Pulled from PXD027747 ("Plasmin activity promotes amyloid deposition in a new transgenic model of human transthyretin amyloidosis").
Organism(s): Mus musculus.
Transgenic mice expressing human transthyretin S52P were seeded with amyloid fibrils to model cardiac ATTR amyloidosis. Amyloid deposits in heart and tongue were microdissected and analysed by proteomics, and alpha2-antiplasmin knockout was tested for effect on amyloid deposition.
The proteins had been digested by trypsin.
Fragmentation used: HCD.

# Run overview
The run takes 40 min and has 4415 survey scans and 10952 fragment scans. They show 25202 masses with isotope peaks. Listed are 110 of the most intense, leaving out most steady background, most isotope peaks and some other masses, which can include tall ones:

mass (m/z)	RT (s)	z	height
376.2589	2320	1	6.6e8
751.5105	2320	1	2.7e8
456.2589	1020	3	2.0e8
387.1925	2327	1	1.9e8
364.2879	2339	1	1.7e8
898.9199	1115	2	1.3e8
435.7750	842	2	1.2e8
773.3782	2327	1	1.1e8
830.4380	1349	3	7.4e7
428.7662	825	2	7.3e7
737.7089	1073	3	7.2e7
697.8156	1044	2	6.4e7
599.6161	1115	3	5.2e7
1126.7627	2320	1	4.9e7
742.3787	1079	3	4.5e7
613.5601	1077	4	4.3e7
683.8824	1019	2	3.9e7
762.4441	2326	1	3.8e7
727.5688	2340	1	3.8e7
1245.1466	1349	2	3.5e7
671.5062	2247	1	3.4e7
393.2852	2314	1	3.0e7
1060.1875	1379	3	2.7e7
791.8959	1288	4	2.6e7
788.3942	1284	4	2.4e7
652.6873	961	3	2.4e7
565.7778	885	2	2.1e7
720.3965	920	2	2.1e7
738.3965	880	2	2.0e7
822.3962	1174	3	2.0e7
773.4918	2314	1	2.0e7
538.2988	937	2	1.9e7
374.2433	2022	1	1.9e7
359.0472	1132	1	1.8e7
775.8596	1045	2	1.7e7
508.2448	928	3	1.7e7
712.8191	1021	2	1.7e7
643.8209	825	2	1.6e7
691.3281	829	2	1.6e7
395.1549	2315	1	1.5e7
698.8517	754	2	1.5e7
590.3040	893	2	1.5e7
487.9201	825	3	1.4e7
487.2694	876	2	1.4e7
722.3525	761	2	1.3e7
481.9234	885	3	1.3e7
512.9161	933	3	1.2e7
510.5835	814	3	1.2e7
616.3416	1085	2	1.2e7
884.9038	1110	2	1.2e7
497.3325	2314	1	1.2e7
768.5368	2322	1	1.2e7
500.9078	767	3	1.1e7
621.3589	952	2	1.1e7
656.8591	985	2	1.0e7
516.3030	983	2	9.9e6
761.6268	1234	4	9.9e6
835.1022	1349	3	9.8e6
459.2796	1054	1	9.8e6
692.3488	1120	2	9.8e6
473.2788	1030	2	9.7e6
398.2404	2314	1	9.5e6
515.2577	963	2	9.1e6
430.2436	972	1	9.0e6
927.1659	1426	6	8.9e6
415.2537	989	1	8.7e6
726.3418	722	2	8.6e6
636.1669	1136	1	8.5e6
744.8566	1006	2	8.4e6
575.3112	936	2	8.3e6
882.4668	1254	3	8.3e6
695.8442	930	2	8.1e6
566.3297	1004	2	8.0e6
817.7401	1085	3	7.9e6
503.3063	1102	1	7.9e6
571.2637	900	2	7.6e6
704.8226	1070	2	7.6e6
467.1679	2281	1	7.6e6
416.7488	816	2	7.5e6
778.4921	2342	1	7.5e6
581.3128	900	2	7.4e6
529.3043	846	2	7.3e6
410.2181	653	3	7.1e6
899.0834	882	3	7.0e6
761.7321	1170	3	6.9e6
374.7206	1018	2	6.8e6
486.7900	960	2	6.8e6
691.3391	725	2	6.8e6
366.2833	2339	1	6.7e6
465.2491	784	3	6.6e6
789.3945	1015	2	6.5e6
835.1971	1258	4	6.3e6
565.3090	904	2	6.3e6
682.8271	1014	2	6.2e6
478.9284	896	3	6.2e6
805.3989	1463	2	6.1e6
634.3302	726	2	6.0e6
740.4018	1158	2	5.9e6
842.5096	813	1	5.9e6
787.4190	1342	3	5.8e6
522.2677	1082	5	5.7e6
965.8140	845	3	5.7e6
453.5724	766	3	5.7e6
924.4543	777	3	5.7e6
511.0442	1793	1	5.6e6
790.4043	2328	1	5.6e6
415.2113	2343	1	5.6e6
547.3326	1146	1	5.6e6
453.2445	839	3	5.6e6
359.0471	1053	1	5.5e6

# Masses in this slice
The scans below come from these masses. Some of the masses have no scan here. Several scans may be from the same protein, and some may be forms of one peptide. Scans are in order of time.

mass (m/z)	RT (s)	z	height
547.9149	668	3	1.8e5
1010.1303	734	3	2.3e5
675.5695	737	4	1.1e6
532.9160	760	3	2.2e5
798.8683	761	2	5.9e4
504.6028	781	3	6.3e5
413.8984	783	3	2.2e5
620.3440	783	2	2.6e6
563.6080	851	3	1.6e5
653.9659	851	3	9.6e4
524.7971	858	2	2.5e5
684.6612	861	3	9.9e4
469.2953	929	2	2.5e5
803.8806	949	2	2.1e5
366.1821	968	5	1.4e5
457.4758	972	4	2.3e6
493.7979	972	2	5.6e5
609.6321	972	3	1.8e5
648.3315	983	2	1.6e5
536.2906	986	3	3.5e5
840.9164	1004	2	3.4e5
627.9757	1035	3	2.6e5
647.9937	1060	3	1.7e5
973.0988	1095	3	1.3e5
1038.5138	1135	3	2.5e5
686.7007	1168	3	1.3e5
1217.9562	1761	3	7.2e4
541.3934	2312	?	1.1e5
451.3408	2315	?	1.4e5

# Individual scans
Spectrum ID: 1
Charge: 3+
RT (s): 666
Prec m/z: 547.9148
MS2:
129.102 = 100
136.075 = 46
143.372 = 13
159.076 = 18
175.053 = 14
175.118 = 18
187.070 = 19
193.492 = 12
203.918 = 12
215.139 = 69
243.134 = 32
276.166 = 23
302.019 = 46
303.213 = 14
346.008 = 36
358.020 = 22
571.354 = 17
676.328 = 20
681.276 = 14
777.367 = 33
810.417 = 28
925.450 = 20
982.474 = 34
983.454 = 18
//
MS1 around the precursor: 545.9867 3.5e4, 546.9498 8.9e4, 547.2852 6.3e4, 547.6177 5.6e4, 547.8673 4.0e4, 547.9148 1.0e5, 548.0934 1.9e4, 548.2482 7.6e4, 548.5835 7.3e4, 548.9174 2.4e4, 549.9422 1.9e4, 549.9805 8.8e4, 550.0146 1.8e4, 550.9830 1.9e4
Peptide call: LEDACQGDSGGPHVTR
Reliability: highly likely, 90%
Runners-up: -
Peaks accounted for: y1 = 175.12, y2 = 276.17, y8 = 810.42, y9 = 925.45, y10 = 982.47, b2 = 243.13, a2 = 215.14

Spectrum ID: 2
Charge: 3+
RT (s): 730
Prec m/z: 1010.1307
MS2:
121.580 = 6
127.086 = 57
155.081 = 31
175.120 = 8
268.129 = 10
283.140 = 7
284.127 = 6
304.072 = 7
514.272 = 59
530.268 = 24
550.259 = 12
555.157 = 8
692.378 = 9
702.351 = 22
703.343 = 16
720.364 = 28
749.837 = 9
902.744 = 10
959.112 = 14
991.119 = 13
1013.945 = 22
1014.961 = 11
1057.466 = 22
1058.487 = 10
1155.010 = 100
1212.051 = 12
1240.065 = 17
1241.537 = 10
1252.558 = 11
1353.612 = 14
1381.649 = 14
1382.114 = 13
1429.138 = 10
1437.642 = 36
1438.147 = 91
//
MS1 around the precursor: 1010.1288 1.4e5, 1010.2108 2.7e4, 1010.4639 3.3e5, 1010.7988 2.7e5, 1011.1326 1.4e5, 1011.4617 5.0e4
Peptide call: GPP(+15.99)GPQGLPGQP(+15.99)GTAGEP(+15.99)GRDGNP(+15.99)GSDGQPGR
Reliability: less likely, 20%
Runners-up: GPP(+15.99)GPQGLPGQP(+15.99)GTAGEP(+15.99)GRDGNPGSDGQP(+15.99)GR [less likely, 15%]
Localization is not certain.
Peaks accounted for (top candidate): y1 = 175.12, y5 = 514.27, y11 = 1057.47, y15^2+ = 749.84, y21^2+ = 1013.95, y24^2+ = 1155.01, y26^2+ = 1240.07, y30^2+ = 1437.64, y31^3+ = 991.12, b2 = 155.08, b3 = 268.13, b6 = 550.26, b8 = 720.36, b22^2+ = 1014.96, y30-NH3^2+ = 1429.14, b8-H2O = 702.35, b8-NH3 = 703.34, a2 = 127.09, int. GPQ = 283.14, y30^2+ isotope = 1438.15

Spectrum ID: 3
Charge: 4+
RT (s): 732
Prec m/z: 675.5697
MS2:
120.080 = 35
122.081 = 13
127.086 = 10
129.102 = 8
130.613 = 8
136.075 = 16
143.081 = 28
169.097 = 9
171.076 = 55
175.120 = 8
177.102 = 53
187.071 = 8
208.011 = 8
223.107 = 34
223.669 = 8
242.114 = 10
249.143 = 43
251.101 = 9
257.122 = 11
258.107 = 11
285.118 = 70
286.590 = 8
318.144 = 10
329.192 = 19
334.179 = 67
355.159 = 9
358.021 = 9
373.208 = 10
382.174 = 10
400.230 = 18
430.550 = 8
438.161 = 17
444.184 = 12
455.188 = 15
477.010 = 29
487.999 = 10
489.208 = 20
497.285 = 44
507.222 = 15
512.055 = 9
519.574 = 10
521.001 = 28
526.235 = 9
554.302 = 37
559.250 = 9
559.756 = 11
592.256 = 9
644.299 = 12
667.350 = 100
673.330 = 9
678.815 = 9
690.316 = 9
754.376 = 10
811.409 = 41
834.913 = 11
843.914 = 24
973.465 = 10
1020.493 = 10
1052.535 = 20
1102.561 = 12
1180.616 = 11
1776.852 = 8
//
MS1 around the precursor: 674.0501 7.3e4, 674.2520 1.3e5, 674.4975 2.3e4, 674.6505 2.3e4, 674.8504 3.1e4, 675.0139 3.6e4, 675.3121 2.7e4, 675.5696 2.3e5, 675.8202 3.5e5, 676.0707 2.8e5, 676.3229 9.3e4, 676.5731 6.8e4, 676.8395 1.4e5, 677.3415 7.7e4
Peptide call: GFP(+15.99)GNP(+15.99)GPP(+15.99)GSP(+15.99)GAAGHQGAIGSP(+15.99)GPAGPR
Reliability: less likely, 35%
Runners-up: -
Peaks accounted for: y1 = 175.12, y3 = 329.19, y4 = 400.23, y5 = 497.29, y5^2+ = 249.14, y6 = 554.30, y7 = 667.35, y7^2+ = 334.18, y8 = 754.38, y9 = 811.41, y12 = 1052.54, y13 = 1180.62, y19^2+ = 843.91, b3 = 318.14, b5 = 489.21, y19-H2O^2+ = 834.91, a2 = 177.10, int. AA = 143.08, int. PA = 169.10, int. P(+15.99)G = 171.08, int. P(+15.99)GA = 242.11, int. QGA = 257.12, int. P(+15.99)GS = 258.11, int. P(+15.99)GN = 285.12, int. PP(+15.99)GS = 355.16, int. NP(+15.99)GP = 382.17, int. P(+15.99)GNP(+15.99)G = 455.19, imm(F) = 120.08

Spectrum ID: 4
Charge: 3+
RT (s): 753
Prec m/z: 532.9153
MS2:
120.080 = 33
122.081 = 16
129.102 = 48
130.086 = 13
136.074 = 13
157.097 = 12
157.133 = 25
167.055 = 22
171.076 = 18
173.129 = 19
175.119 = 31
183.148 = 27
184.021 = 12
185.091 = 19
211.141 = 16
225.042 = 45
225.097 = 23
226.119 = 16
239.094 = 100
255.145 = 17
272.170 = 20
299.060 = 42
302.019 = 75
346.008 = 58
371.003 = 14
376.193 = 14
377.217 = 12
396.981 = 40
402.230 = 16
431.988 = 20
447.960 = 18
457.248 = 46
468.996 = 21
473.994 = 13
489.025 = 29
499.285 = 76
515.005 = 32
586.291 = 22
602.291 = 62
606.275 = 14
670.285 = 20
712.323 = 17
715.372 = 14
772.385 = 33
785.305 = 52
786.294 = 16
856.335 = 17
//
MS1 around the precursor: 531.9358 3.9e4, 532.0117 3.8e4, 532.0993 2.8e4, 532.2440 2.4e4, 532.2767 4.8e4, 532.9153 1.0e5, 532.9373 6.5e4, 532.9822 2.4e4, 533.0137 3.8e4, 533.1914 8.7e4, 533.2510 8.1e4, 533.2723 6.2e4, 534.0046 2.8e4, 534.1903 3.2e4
Peptide call: HSQTTDDPLCPPGTK
Reliability: almost certain, 99%
Runners-up: -
Peaks accounted for: y4 = 402.23, y5 = 499.29, y6 = 602.29, y7 = 715.37, b2 = 225.10, b6 = 670.29, b7 = 785.31, y1-H2O = 129.10, y1-NH3 = 130.09

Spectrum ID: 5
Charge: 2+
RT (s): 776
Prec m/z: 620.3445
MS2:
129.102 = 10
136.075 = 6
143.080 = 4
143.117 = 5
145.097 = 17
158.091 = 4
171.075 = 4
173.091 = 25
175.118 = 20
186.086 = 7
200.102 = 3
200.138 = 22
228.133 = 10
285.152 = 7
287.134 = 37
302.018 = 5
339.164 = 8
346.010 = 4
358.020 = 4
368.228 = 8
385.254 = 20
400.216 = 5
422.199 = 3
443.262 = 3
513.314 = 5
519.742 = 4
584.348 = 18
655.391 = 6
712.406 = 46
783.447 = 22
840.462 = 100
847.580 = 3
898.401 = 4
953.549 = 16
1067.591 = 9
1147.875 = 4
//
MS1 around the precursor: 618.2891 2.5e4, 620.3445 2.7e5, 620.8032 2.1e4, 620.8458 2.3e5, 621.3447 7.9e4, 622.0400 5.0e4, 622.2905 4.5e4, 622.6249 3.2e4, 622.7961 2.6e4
Peptide call: TANLGAGAAQPLR
Reliability: almost certain, 99%
Runners-up: -
Peaks accounted for: y1 = 175.12, y3 = 385.25, y4 = 513.31, y5 = 584.35, y6 = 655.39, y7 = 712.41, y8 = 783.45, y9 = 840.46, y10 = 953.55, y11 = 1067.59, b2 = 173.09, b3 = 287.13, b4 = 400.22, y1-NH3 = 158.09, y3-NH3 = 368.23, a2 = 145.10, int. AA = 143.08, int. AN = 186.09, int. AQ = 200.10, int. NL-CO = 200.14, int. NL = 228.13, int. NLG = 285.15

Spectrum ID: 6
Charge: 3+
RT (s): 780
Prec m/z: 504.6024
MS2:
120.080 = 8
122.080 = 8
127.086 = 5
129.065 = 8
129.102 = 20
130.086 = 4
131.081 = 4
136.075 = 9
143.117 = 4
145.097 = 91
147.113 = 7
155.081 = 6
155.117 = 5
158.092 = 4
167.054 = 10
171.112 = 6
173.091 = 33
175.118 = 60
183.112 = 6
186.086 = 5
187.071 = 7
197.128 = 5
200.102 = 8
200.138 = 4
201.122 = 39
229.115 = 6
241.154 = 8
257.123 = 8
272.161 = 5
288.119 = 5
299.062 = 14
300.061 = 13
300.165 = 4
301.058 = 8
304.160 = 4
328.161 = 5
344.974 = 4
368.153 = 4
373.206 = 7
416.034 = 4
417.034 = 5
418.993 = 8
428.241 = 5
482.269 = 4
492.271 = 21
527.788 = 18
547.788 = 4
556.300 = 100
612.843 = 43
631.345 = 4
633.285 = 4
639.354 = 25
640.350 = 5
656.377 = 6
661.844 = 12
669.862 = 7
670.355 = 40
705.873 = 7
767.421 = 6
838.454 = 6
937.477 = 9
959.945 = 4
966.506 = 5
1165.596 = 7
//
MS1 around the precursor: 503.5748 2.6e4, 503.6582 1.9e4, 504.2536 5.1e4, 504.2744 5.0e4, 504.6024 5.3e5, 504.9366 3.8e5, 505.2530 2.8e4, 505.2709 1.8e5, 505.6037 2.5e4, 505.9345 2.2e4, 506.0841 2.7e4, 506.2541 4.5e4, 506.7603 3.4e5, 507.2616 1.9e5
Peptide call: TAN(+0.98)LGAGAAQPLRDR
Reliability: almost certain, 99%
Runners-up: -
Peaks accounted for: y1 = 175.12, y5 = 656.38, y7^2+ = 428.24, y9^2+ = 492.27, y10^2+ = 527.79, y11^2+ = 556.30, y12^2+ = 612.84, y13^2+ = 670.36, y14^2+ = 705.87, b2 = 173.09, b3 = 288.12, y1-NH3 = 158.09, y5-NH3 = 639.35, y7-NH3 = 838.45, y9-NH3 = 966.51, y11-NH3^2+ = 547.79, y13-NH3^2+ = 661.84, b2-H2O = 155.08, a2 = 145.10, int. GA = 129.07, int. LG-CO = 143.12, int. LG = 171.11, int. GAG = 186.09, int. AN(+0.98) = 187.07, int. AQ = 200.10, int. N(+0.98)L-CO = 201.12, int. N(+0.98)L = 229.12, int. GAGA = 257.12, int. GAAQ = 328.16, int. PLRD = 482.27

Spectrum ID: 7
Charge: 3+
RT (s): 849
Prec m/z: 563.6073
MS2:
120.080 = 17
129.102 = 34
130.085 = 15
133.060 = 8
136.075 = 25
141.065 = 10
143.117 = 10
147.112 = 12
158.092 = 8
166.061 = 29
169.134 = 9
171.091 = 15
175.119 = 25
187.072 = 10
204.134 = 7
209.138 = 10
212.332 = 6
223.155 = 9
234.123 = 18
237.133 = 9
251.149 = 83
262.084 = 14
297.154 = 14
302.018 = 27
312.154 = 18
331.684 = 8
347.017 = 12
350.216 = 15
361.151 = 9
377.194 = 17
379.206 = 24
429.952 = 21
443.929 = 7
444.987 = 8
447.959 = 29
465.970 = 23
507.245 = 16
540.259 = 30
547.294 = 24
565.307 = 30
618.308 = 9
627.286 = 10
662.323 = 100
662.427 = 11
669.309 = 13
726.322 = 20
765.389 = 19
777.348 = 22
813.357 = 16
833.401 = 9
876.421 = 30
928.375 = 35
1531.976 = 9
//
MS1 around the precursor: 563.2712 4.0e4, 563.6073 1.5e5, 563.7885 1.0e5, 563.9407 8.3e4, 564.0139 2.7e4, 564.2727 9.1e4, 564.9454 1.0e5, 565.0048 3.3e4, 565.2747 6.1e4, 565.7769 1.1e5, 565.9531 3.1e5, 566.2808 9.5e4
Peptide call: LHQVSPVDSGEYVCR
Reliability: almost certain, 99%
Runners-up: -
Peaks accounted for: y1 = 175.12, y3 = 377.19, y4 = 540.26, y5 = 669.31, y6 = 726.32, y7 = 813.36, y8 = 928.38, b2 = 251.15, b3 = 379.21, b5 = 565.31, b6^2+ = 331.68, y1-NH3 = 158.09, b5-H2O = 547.29, a2 = 223.16, int. PVD = 312.15, imm(Y) = 136.08

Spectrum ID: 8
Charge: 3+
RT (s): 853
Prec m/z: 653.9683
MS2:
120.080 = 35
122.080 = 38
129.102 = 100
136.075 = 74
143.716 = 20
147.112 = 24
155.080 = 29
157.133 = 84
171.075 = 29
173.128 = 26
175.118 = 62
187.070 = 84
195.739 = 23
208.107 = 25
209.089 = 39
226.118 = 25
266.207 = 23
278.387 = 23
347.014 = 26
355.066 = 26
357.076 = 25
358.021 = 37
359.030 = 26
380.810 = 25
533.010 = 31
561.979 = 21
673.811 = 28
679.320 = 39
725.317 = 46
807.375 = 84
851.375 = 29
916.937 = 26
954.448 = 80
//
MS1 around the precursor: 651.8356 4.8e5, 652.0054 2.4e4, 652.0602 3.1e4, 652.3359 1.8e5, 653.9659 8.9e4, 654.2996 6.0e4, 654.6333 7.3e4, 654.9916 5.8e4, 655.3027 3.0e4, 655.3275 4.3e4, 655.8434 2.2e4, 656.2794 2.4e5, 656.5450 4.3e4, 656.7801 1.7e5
Peptide call: QPGEVCGPTHFQCVSTNR
Reliability: highly likely, 90%
Runners-up: -
Peaks accounted for: y1 = 175.12, y6 = 679.32, y7 = 807.38, y8 = 954.45, y12^2+ = 673.81, y13^2+ = 725.32, b2 = 226.12, b2-H2O = 208.11, b2-NH3 = 209.09, b9-H2O = 851.38, imm(F) = 120.08

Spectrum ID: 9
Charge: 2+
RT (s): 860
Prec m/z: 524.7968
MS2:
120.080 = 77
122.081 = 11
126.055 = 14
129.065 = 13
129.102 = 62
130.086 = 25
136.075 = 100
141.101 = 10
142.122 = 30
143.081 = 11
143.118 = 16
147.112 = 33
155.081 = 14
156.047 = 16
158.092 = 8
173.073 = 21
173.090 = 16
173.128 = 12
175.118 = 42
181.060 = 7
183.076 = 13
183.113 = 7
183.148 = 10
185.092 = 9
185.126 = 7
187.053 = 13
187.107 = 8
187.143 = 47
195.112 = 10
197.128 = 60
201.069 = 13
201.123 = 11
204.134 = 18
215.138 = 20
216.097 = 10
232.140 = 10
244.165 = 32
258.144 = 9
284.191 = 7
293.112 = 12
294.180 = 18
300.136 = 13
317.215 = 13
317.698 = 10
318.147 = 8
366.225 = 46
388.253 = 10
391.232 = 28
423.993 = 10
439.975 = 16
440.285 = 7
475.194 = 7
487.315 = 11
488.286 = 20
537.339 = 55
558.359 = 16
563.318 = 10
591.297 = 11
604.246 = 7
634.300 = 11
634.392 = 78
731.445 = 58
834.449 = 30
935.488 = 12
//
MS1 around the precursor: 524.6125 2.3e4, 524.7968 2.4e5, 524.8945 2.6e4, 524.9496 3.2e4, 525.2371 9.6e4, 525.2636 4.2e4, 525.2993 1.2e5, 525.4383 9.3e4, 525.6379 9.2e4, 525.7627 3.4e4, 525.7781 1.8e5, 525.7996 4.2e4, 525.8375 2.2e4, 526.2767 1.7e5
Peptide call: ITCPPPPVPK
Reliability: almost certain, 99%
Runners-up: -
Peaks accounted for: y1 = 147.11, y2 = 244.17, y4 = 440.29, y5 = 537.34, y6 = 634.39, y6^2+ = 317.70, y7 = 731.45, y7^2+ = 366.23, y8 = 834.45, b2 = 215.14, b3 = 318.15, y1-H2O = 129.10, y1-NH3 = 130.09, b2-H2O = 197.13, b3-H2O = 300.14, b6-H2O = 591.30, a2 = 187.14, int. PPV = 294.18, int. PPPV = 391.23, int. PPPPV = 488.29

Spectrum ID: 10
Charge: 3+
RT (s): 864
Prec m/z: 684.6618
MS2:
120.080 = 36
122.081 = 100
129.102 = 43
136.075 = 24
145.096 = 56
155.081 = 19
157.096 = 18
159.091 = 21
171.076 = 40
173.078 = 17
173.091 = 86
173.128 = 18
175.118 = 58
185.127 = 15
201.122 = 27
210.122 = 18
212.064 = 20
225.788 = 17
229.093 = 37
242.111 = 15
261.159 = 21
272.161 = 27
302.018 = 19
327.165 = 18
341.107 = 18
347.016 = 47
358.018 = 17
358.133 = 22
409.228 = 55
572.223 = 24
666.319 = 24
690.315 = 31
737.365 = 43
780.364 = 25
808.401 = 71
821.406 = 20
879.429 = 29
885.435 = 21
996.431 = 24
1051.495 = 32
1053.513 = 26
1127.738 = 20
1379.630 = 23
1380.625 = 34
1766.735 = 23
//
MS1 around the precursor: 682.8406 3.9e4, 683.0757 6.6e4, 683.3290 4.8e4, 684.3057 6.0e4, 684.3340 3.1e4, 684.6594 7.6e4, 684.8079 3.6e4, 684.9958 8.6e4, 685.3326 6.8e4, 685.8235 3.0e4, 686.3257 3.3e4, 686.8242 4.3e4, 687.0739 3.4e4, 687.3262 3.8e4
Peptide call: TAVTAAGTPCQGWAAQEPHR
Reliability: highly likely, 90%
Runners-up: -
Peaks accounted for: y1 = 175.12, y3 = 409.23, y5 = 666.32, y6 = 737.37, y7 = 808.40, y9 = 1051.50, y12 = 1379.63, y12^2+ = 690.32, b2 = 173.09, b3 = 272.16, b2-H2O = 155.08, a2 = 145.10, int. AGTP = 327.17, int. PCQGW = 572.22, imm(W) = 159.09, y12 isotope = 1380.63

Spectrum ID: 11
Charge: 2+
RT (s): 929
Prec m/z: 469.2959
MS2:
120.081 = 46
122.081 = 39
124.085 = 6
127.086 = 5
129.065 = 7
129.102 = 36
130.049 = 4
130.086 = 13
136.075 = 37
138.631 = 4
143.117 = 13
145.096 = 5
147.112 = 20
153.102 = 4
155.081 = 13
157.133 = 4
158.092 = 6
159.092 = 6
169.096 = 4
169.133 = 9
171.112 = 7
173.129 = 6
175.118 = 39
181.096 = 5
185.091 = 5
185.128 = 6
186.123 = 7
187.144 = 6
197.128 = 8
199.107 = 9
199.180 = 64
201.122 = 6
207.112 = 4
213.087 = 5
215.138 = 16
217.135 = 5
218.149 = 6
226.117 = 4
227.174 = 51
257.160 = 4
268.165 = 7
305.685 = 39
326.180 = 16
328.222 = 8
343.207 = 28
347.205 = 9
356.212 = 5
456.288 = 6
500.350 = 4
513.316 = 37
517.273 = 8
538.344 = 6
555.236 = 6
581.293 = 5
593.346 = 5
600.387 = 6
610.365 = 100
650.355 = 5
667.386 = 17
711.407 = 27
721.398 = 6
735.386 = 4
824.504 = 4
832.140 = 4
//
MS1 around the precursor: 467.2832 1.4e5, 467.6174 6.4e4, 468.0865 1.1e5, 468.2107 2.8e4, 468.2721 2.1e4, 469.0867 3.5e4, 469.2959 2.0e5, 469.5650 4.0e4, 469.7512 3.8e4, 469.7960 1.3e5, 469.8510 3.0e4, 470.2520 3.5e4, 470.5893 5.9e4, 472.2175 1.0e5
Peptide call: LLTPGLPAR
Reliability: almost certain, 99%
Runners-up: -
Peaks accounted for: y1 = 175.12, y3 = 343.21, y4 = 456.29, y5 = 513.32, y5^2+ = 257.16, y6 = 610.37, y6^2+ = 305.69, y7 = 711.41, y7^2+ = 356.21, y8 = 824.50, b2 = 227.17, b3 = 328.22, y1-NH3 = 158.09, y3-NH3 = 326.18, y6-NH3 = 593.35, y7-H2O^2+ = 347.21, a2 = 199.18, int. PG-CO = 127.09, int. GL-CO = 143.12, int. PG = 155.08, int. PA = 169.10, int. GL = 171.11, int. TP-H2O = 181.10, int. LT-CO = 187.14, int. LT-H2O = 197.13, int. TP = 199.11, int. LT = 215.14, int. PGL = 268.17

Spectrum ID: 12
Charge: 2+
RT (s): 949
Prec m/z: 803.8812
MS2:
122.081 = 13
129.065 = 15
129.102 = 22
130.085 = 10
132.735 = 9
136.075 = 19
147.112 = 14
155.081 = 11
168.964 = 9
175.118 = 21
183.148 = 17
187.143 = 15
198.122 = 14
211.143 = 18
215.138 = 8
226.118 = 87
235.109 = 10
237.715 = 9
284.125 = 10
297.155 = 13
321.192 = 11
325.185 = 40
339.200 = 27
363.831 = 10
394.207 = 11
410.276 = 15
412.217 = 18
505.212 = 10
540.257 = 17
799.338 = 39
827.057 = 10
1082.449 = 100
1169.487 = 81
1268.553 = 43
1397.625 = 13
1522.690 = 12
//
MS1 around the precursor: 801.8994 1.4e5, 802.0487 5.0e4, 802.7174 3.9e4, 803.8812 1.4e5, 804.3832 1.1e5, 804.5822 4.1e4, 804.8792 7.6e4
Peptide call: LPQVSPADSGDYVCR
Reliability: almost certain, 99%
Runners-up: -
Peaks accounted for: y1 = 175.12, y4 = 540.26, y7 = 799.34, y10 = 1082.45, y11 = 1169.49, y12 = 1268.55, b2 = 211.14, b3 = 339.20, b3-H2O = 321.19, a2 = 183.15, int. PQ-CO = 198.12, int. PQ = 226.12, int. PAD = 284.13, int. PQV = 325.19, int. PQVS = 412.22, imm(Y) = 136.08

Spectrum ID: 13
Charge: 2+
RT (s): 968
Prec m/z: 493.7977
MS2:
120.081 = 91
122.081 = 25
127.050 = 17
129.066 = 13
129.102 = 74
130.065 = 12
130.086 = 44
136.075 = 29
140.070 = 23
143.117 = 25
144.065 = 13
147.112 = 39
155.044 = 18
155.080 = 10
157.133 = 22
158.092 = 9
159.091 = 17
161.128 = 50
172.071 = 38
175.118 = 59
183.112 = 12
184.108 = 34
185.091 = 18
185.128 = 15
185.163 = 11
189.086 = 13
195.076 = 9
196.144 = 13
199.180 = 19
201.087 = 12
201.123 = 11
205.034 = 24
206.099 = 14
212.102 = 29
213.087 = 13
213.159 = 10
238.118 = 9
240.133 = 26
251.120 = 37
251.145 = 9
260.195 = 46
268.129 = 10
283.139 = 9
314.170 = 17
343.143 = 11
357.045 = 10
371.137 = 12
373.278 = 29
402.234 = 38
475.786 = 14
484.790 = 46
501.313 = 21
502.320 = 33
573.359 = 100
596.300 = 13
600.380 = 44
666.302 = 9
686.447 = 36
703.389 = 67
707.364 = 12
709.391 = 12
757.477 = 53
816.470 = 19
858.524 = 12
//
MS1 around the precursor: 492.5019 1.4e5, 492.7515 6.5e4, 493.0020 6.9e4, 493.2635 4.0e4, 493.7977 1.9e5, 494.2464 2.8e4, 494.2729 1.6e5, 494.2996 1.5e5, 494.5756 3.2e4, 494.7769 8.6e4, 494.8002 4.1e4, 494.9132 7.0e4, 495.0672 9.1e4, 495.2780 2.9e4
Peptide call: QTALAELLK
Reliability: more likely than not, 75%
Runners-up: -
Peaks accounted for: y1 = 147.11, y2 = 260.20, y3 = 373.28, y4 = 502.32, y5 = 573.36, y6 = 686.45, y7 = 757.48, y8 = 858.52, y1-H2O = 129.10, y1-NH3 = 130.09, b2-H2O = 212.10, b2-NH3 = 213.09, b3-H2O = 283.14, b6-H2O = 596.30, b7-H2O = 709.39, precursor-H2O^2+ = 484.79, int. LAE = 314.17

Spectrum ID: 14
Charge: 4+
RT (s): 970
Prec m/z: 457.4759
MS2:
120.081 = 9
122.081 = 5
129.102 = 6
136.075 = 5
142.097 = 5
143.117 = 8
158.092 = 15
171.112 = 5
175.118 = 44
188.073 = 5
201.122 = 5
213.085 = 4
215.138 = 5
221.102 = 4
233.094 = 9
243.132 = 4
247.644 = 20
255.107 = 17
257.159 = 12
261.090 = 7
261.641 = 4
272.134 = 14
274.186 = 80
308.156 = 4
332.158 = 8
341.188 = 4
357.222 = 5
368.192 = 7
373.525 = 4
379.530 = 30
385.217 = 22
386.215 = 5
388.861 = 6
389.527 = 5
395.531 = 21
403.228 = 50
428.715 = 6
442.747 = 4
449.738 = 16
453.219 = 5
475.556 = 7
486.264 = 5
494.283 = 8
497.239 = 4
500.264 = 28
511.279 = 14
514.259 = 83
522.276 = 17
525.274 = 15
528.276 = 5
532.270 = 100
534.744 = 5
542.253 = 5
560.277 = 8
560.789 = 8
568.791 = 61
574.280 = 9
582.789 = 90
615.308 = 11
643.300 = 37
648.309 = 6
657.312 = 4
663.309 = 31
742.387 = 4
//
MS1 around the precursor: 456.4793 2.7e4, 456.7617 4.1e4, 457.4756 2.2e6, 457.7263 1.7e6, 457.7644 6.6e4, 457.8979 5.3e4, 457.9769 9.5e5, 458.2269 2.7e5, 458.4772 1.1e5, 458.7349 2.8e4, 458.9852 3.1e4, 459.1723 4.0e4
Peptide call: DRLEEVREHMEEVR
Reliability: almost certain, 99%
Runners-up: -
Peaks accounted for: y1 = 175.12, y2 = 274.19, y3 = 403.23, y4 = 532.27, y5 = 663.31, y5^2+ = 332.16, y9^3+ = 395.53, y10^2+ = 657.31, y13^4+ = 428.72, b2 = 272.13, b3 = 385.22, b4 = 514.26, b5 = 643.30, b7^2+ = 449.74, b9^2+ = 582.79, b9^3+ = 388.86, b10^2+ = 648.31, b11^3+ = 475.56, y1-NH3 = 158.09, y2-NH3 = 257.16, y8-NH3^2+ = 534.74, b2-NH3 = 255.11, b3-NH3 = 368.19, b9-NH3^2+ = 574.28, a3 = 357.22, a4 = 486.26, a5 = 615.31, precursor-NH3^4+ = 453.22, int. LE-CO = 215.14, int. ME-CO = 233.09, int. LE = 243.13, int. ME = 261.09, int. VREH = 522.28, int. RLEE = 528.28

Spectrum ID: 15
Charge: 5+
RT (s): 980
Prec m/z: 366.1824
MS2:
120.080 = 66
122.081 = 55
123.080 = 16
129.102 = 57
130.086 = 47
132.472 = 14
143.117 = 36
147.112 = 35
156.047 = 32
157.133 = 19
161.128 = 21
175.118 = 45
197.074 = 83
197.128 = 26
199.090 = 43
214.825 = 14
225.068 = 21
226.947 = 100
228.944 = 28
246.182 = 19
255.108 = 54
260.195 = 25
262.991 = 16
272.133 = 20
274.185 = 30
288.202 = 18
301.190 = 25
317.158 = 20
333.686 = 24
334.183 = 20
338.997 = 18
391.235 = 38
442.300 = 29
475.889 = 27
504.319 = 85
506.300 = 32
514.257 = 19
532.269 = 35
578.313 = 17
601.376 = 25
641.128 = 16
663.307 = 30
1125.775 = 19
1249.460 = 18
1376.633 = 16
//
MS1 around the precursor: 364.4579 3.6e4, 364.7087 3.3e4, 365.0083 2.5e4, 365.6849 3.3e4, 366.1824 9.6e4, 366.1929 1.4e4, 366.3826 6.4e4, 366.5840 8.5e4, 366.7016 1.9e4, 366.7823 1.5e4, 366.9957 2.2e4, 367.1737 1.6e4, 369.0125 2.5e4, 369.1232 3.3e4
Same neutral mass as scan 14, in a different charge state and at about the same time. Shared peaks include scan 14's b2, b4, y1, y2, y4 and y5.
Peptide call: DRLEEVREHMEEVR
Reliability: highly likely, 90%
Runners-up: -
Peaks accounted for: y1 = 175.12, y2 = 274.19, y4 = 532.27, y5 = 663.31, b2 = 272.13, b4 = 514.26, b2-NH3 = 255.11

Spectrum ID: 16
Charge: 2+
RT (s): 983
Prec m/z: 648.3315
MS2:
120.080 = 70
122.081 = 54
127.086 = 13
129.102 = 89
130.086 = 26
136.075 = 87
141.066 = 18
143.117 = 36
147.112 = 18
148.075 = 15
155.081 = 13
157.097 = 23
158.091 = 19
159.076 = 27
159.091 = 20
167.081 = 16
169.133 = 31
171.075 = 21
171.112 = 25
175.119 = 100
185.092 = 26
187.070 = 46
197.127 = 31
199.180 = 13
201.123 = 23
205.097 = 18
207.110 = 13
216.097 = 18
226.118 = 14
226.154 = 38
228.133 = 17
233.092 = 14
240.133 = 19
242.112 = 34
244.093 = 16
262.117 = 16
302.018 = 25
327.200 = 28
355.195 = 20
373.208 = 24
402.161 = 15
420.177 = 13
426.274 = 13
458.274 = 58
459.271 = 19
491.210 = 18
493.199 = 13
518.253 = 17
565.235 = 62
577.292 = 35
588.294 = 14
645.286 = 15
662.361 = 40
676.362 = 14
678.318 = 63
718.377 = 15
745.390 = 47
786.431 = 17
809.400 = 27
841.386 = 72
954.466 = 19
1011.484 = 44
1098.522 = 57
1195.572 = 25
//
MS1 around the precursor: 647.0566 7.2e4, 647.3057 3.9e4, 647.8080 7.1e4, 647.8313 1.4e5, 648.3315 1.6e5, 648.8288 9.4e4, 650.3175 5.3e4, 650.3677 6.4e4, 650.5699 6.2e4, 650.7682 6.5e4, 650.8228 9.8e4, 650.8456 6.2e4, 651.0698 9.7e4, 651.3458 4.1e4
Peptide call: VPSGLYLGTCER picked at isotope +1
Reliability: almost certain, 99%
Runners-up: -
Peaks accounted for: y1 = 175.12, y5 = 565.24, y6 = 678.32, y7 = 841.39, y8 = 954.47, y9 = 1011.48, y10 = 1098.52, y11 = 1195.57, b2 = 197.13, y1-NH3 = 158.09, a2 = 169.13, int. PSG = 242.11, int. PSGL = 355.20, imm(Y) = 136.08

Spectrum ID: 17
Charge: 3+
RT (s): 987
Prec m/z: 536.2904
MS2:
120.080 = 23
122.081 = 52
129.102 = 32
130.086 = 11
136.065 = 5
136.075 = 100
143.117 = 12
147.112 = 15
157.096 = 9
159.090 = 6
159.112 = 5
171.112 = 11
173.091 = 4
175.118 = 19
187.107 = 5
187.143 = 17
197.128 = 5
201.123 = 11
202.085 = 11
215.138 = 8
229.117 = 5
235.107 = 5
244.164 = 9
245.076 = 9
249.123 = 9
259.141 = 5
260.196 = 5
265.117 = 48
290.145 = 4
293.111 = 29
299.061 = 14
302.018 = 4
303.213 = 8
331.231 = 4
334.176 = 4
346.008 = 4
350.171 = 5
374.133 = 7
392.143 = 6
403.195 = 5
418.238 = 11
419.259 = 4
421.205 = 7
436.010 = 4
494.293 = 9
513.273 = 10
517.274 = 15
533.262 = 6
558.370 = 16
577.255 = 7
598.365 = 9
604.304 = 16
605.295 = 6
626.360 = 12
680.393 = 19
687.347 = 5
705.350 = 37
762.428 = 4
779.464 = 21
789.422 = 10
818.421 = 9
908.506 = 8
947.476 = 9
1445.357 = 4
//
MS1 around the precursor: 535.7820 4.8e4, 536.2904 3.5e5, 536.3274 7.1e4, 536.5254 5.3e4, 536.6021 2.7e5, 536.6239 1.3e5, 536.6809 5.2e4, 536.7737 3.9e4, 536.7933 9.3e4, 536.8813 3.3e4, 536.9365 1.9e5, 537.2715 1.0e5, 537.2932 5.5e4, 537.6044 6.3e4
Peptide call: RGDLAIYLTSPSGTR
Reliability: almost certain, 99%
Runners-up: -
Peaks accounted for: y1 = 175.12, y5 = 517.27, y5^2+ = 259.14, y6 = 604.30, y7 = 705.35, b5 = 513.27, b6 = 626.36, b7 = 789.42, y4-NH3 = 403.20, y7-H2O = 687.35, a6 = 598.37, imm(Y) = 136.08

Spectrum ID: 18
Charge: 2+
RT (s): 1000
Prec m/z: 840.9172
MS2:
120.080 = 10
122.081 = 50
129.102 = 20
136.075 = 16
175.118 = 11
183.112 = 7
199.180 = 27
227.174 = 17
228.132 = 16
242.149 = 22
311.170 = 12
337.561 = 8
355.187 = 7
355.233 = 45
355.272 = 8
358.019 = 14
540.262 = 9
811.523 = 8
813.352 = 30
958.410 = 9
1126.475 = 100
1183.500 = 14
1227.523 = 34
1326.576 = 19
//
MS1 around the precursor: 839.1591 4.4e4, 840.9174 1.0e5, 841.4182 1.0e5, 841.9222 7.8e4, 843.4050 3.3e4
Peptide call: LLQVTPTDSGEYVCR
Reliability: almost certain, 99%
Runners-up: -
Peaks accounted for: y1 = 175.12, y4 = 540.26, y7 = 813.35, y10 = 1126.48, y11 = 1227.52, b2 = 227.17, b3 = 355.23, a2 = 199.18, int. QV = 228.13, int. LQ = 242.15, imm(Y) = 136.08

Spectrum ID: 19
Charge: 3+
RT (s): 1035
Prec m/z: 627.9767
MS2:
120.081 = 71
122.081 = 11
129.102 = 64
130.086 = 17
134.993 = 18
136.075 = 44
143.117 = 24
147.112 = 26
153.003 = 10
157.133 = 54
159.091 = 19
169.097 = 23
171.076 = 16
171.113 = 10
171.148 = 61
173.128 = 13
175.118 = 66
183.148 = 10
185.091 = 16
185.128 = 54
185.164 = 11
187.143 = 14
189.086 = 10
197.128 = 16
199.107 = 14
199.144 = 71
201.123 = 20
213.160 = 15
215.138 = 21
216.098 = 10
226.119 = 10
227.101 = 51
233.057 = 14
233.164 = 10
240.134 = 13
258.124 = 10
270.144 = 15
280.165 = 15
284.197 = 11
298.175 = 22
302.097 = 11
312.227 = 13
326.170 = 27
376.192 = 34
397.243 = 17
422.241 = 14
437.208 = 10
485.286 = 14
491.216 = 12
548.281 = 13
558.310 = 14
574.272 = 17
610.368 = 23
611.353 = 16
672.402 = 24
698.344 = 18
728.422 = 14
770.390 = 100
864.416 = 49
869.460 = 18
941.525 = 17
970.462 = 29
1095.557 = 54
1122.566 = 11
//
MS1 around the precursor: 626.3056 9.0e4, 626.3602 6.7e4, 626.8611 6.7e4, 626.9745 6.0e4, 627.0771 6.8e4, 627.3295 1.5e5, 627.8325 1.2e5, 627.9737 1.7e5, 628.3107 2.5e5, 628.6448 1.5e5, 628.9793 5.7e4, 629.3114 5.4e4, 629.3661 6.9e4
Peptide call: VVIACEGDPEVPVHFDR
Reliability: almost certain, 99%
Runners-up: -
Peaks accounted for: y1 = 175.12, y3 = 437.21, y4 = 574.27, y6 = 770.39, y7 = 869.46, y9 = 1095.56, y9^2+ = 548.28, b2 = 199.14, b3 = 312.23, a2 = 171.15, int. VIA = 284.20, int. EGD = 302.10, int. PEV = 326.17, imm(F) = 120.08

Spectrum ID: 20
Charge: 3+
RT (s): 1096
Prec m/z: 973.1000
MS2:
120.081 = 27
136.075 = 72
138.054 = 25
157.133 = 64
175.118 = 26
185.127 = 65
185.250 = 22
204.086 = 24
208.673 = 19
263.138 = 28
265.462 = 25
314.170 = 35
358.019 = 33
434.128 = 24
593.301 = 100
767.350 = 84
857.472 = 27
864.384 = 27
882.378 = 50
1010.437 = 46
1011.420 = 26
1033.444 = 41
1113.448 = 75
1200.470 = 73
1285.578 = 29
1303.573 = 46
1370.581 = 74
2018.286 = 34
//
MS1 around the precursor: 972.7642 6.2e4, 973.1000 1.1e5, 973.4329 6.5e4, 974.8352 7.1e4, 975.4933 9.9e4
Peptide call: ALEVEECRCPPGYVGLSCQDCAPGYTR picked at isotope +1
Reliability: highly likely, 90%
Runners-up: -
Peaks accounted for: y1 = 175.12, y5 = 593.30, y7 = 767.35, y8 = 882.38, y9 = 1010.44, y10 = 1113.45, y11 = 1200.47, y13 = 1370.58, b2 = 185.13, b3 = 314.17, b9 = 1033.44, a2 = 157.13, int. YV = 263.14, imm(Y) = 136.08

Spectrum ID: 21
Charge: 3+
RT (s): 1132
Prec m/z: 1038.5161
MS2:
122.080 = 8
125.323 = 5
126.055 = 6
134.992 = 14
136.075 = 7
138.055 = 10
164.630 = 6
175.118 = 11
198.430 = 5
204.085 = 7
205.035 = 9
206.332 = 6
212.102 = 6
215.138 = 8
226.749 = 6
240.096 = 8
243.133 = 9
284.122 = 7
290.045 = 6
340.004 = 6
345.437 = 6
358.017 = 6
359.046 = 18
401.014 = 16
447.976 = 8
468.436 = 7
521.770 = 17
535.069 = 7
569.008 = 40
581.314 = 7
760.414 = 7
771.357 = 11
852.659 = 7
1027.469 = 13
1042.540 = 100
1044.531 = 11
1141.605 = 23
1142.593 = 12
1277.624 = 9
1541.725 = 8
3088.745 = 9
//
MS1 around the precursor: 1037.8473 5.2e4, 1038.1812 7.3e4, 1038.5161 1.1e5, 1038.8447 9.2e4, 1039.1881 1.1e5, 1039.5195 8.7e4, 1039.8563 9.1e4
Peptide call: IESSSSHVAEGQTLDLNCVVPGQAQVTWR picked at isotope +2
Reliability: highly likely, 85%
Runners-up: -
Peaks accounted for: y1 = 175.12, y6 = 760.41, y9 = 1042.54, y9^2+ = 521.77, y10 = 1141.61, b2 = 243.13, b10 = 1027.47, b15 = 1541.73, b15^2+ = 771.36, a2 = 215.14

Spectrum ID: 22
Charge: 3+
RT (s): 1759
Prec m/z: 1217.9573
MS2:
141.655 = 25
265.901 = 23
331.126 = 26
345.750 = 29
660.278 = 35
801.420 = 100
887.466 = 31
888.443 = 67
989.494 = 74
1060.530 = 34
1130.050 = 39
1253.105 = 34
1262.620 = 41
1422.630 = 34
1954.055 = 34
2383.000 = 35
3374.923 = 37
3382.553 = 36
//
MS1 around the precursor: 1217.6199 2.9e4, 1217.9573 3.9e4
Peptide call: SENTDIPTLLIPAITAADAGFYLCVATSPTGTAQAR picked at isotope +2
Reliability: about even, 60%
Runners-up: -
Peaks accounted for: y8 = 801.42, y9 = 888.44, y10 = 989.49, y11 = 1060.53, y13 = 1262.62, b3 = 331.13, b6 = 660.28

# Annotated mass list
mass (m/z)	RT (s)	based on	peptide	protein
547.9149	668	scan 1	LEDACQGDSGGPHVTR	F10
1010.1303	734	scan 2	GPP(+15.99)GPQGLPGQP(+15.99)GTAGEP(+15.99)GRDGNP(+15.99)GSDGQPGR (only a guess)	Col3a1, if the peptide is right
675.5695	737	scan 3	GFP(+15.99)GNP(+15.99)GPP(+15.99)GSP(+15.99)GAAGHQGAIGSP(+15.99)GPAGPR (only a guess)	Col3a1, if the peptide is right
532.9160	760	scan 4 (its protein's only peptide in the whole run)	HSQTTDDPLCPPGTK	Col4a1 (rests on one peptide)
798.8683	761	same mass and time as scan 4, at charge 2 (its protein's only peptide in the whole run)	HSQTTDDPLCPPGTK	Col4a1 (rests on one peptide)
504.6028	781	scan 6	TAN(+0.98)LGAGAAQPLRDR	Apoe
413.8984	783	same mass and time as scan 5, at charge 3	TANLGAGAAQPLR	Apoe
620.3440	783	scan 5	TANLGAGAAQPLR	Apoe
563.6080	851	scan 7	LHQVSPVDSGEYVCR	Hspg2
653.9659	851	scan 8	QPGEVCGPTHFQCVSTNR	Hspg2
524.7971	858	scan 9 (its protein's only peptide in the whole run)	ITCPPPPVPK	Apoh (rests on one peptide)
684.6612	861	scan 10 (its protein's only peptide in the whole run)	TAVTAAGTPCQGWAAQEPHR	Plg (rests on one peptide)
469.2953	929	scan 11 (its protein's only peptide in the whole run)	LLTPGLPAR	Gdf10 (rests on one peptide)
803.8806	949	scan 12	LPQVSPADSGDYVCR	Hspg2
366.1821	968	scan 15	DRLEEVREHMEEVR	Apoe
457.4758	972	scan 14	DRLEEVREHMEEVR	Apoe
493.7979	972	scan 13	QTALAELLK (uncertain)	-
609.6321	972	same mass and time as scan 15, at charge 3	DRLEEVREHMEEVR	Apoe
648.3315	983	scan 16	VPSGLYLGTCER picked at isotope +1	Hspg2
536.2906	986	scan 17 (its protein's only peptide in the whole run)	RGDLAIYLTSPSGTR	Pcsk5 (rests on one peptide)
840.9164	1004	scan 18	LLQVTPTDSGEYVCR	Hspg2
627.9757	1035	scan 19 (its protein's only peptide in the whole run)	VVIACEGDPEVPVHFDR	Rnase4 (rests on one peptide)
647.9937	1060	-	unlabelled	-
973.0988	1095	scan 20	ALEVEECRCPPGYVGLSCQDCAPGYTR picked at isotope +1	Hspg2
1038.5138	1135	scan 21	IESSSSHVAEGQTLDLNCVVPGQAQVTWR picked at isotope +2	Hspg2
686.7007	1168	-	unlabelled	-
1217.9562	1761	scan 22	SENTDIPTLLIPAITAADAGFYLCVATSPTGTAQAR picked at isotope +2 (uncertain)	Hspg2, if the peptide is right
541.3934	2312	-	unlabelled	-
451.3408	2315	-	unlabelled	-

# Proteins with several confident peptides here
- Scans 5, 6, 14 and 15: 3 peptides of Apolipoprotein E (Apoe, P08226). These scans cover residues 202-216 and 237-250 of its 311 residues.
- Scans 7, 8, 12, 16, 18, 20 and 21: 7 peptides of Basement membrane-specific heparan sulfate proteoglycan core protein (Hspg2, E9PZ16). These scans cover residues 363-380, 1147-1158, 1524-1550, 2103-2117, 2155-2183, 2394-2408 and 2488-2502 of its 4383 residues. Scan 22 may belong here too.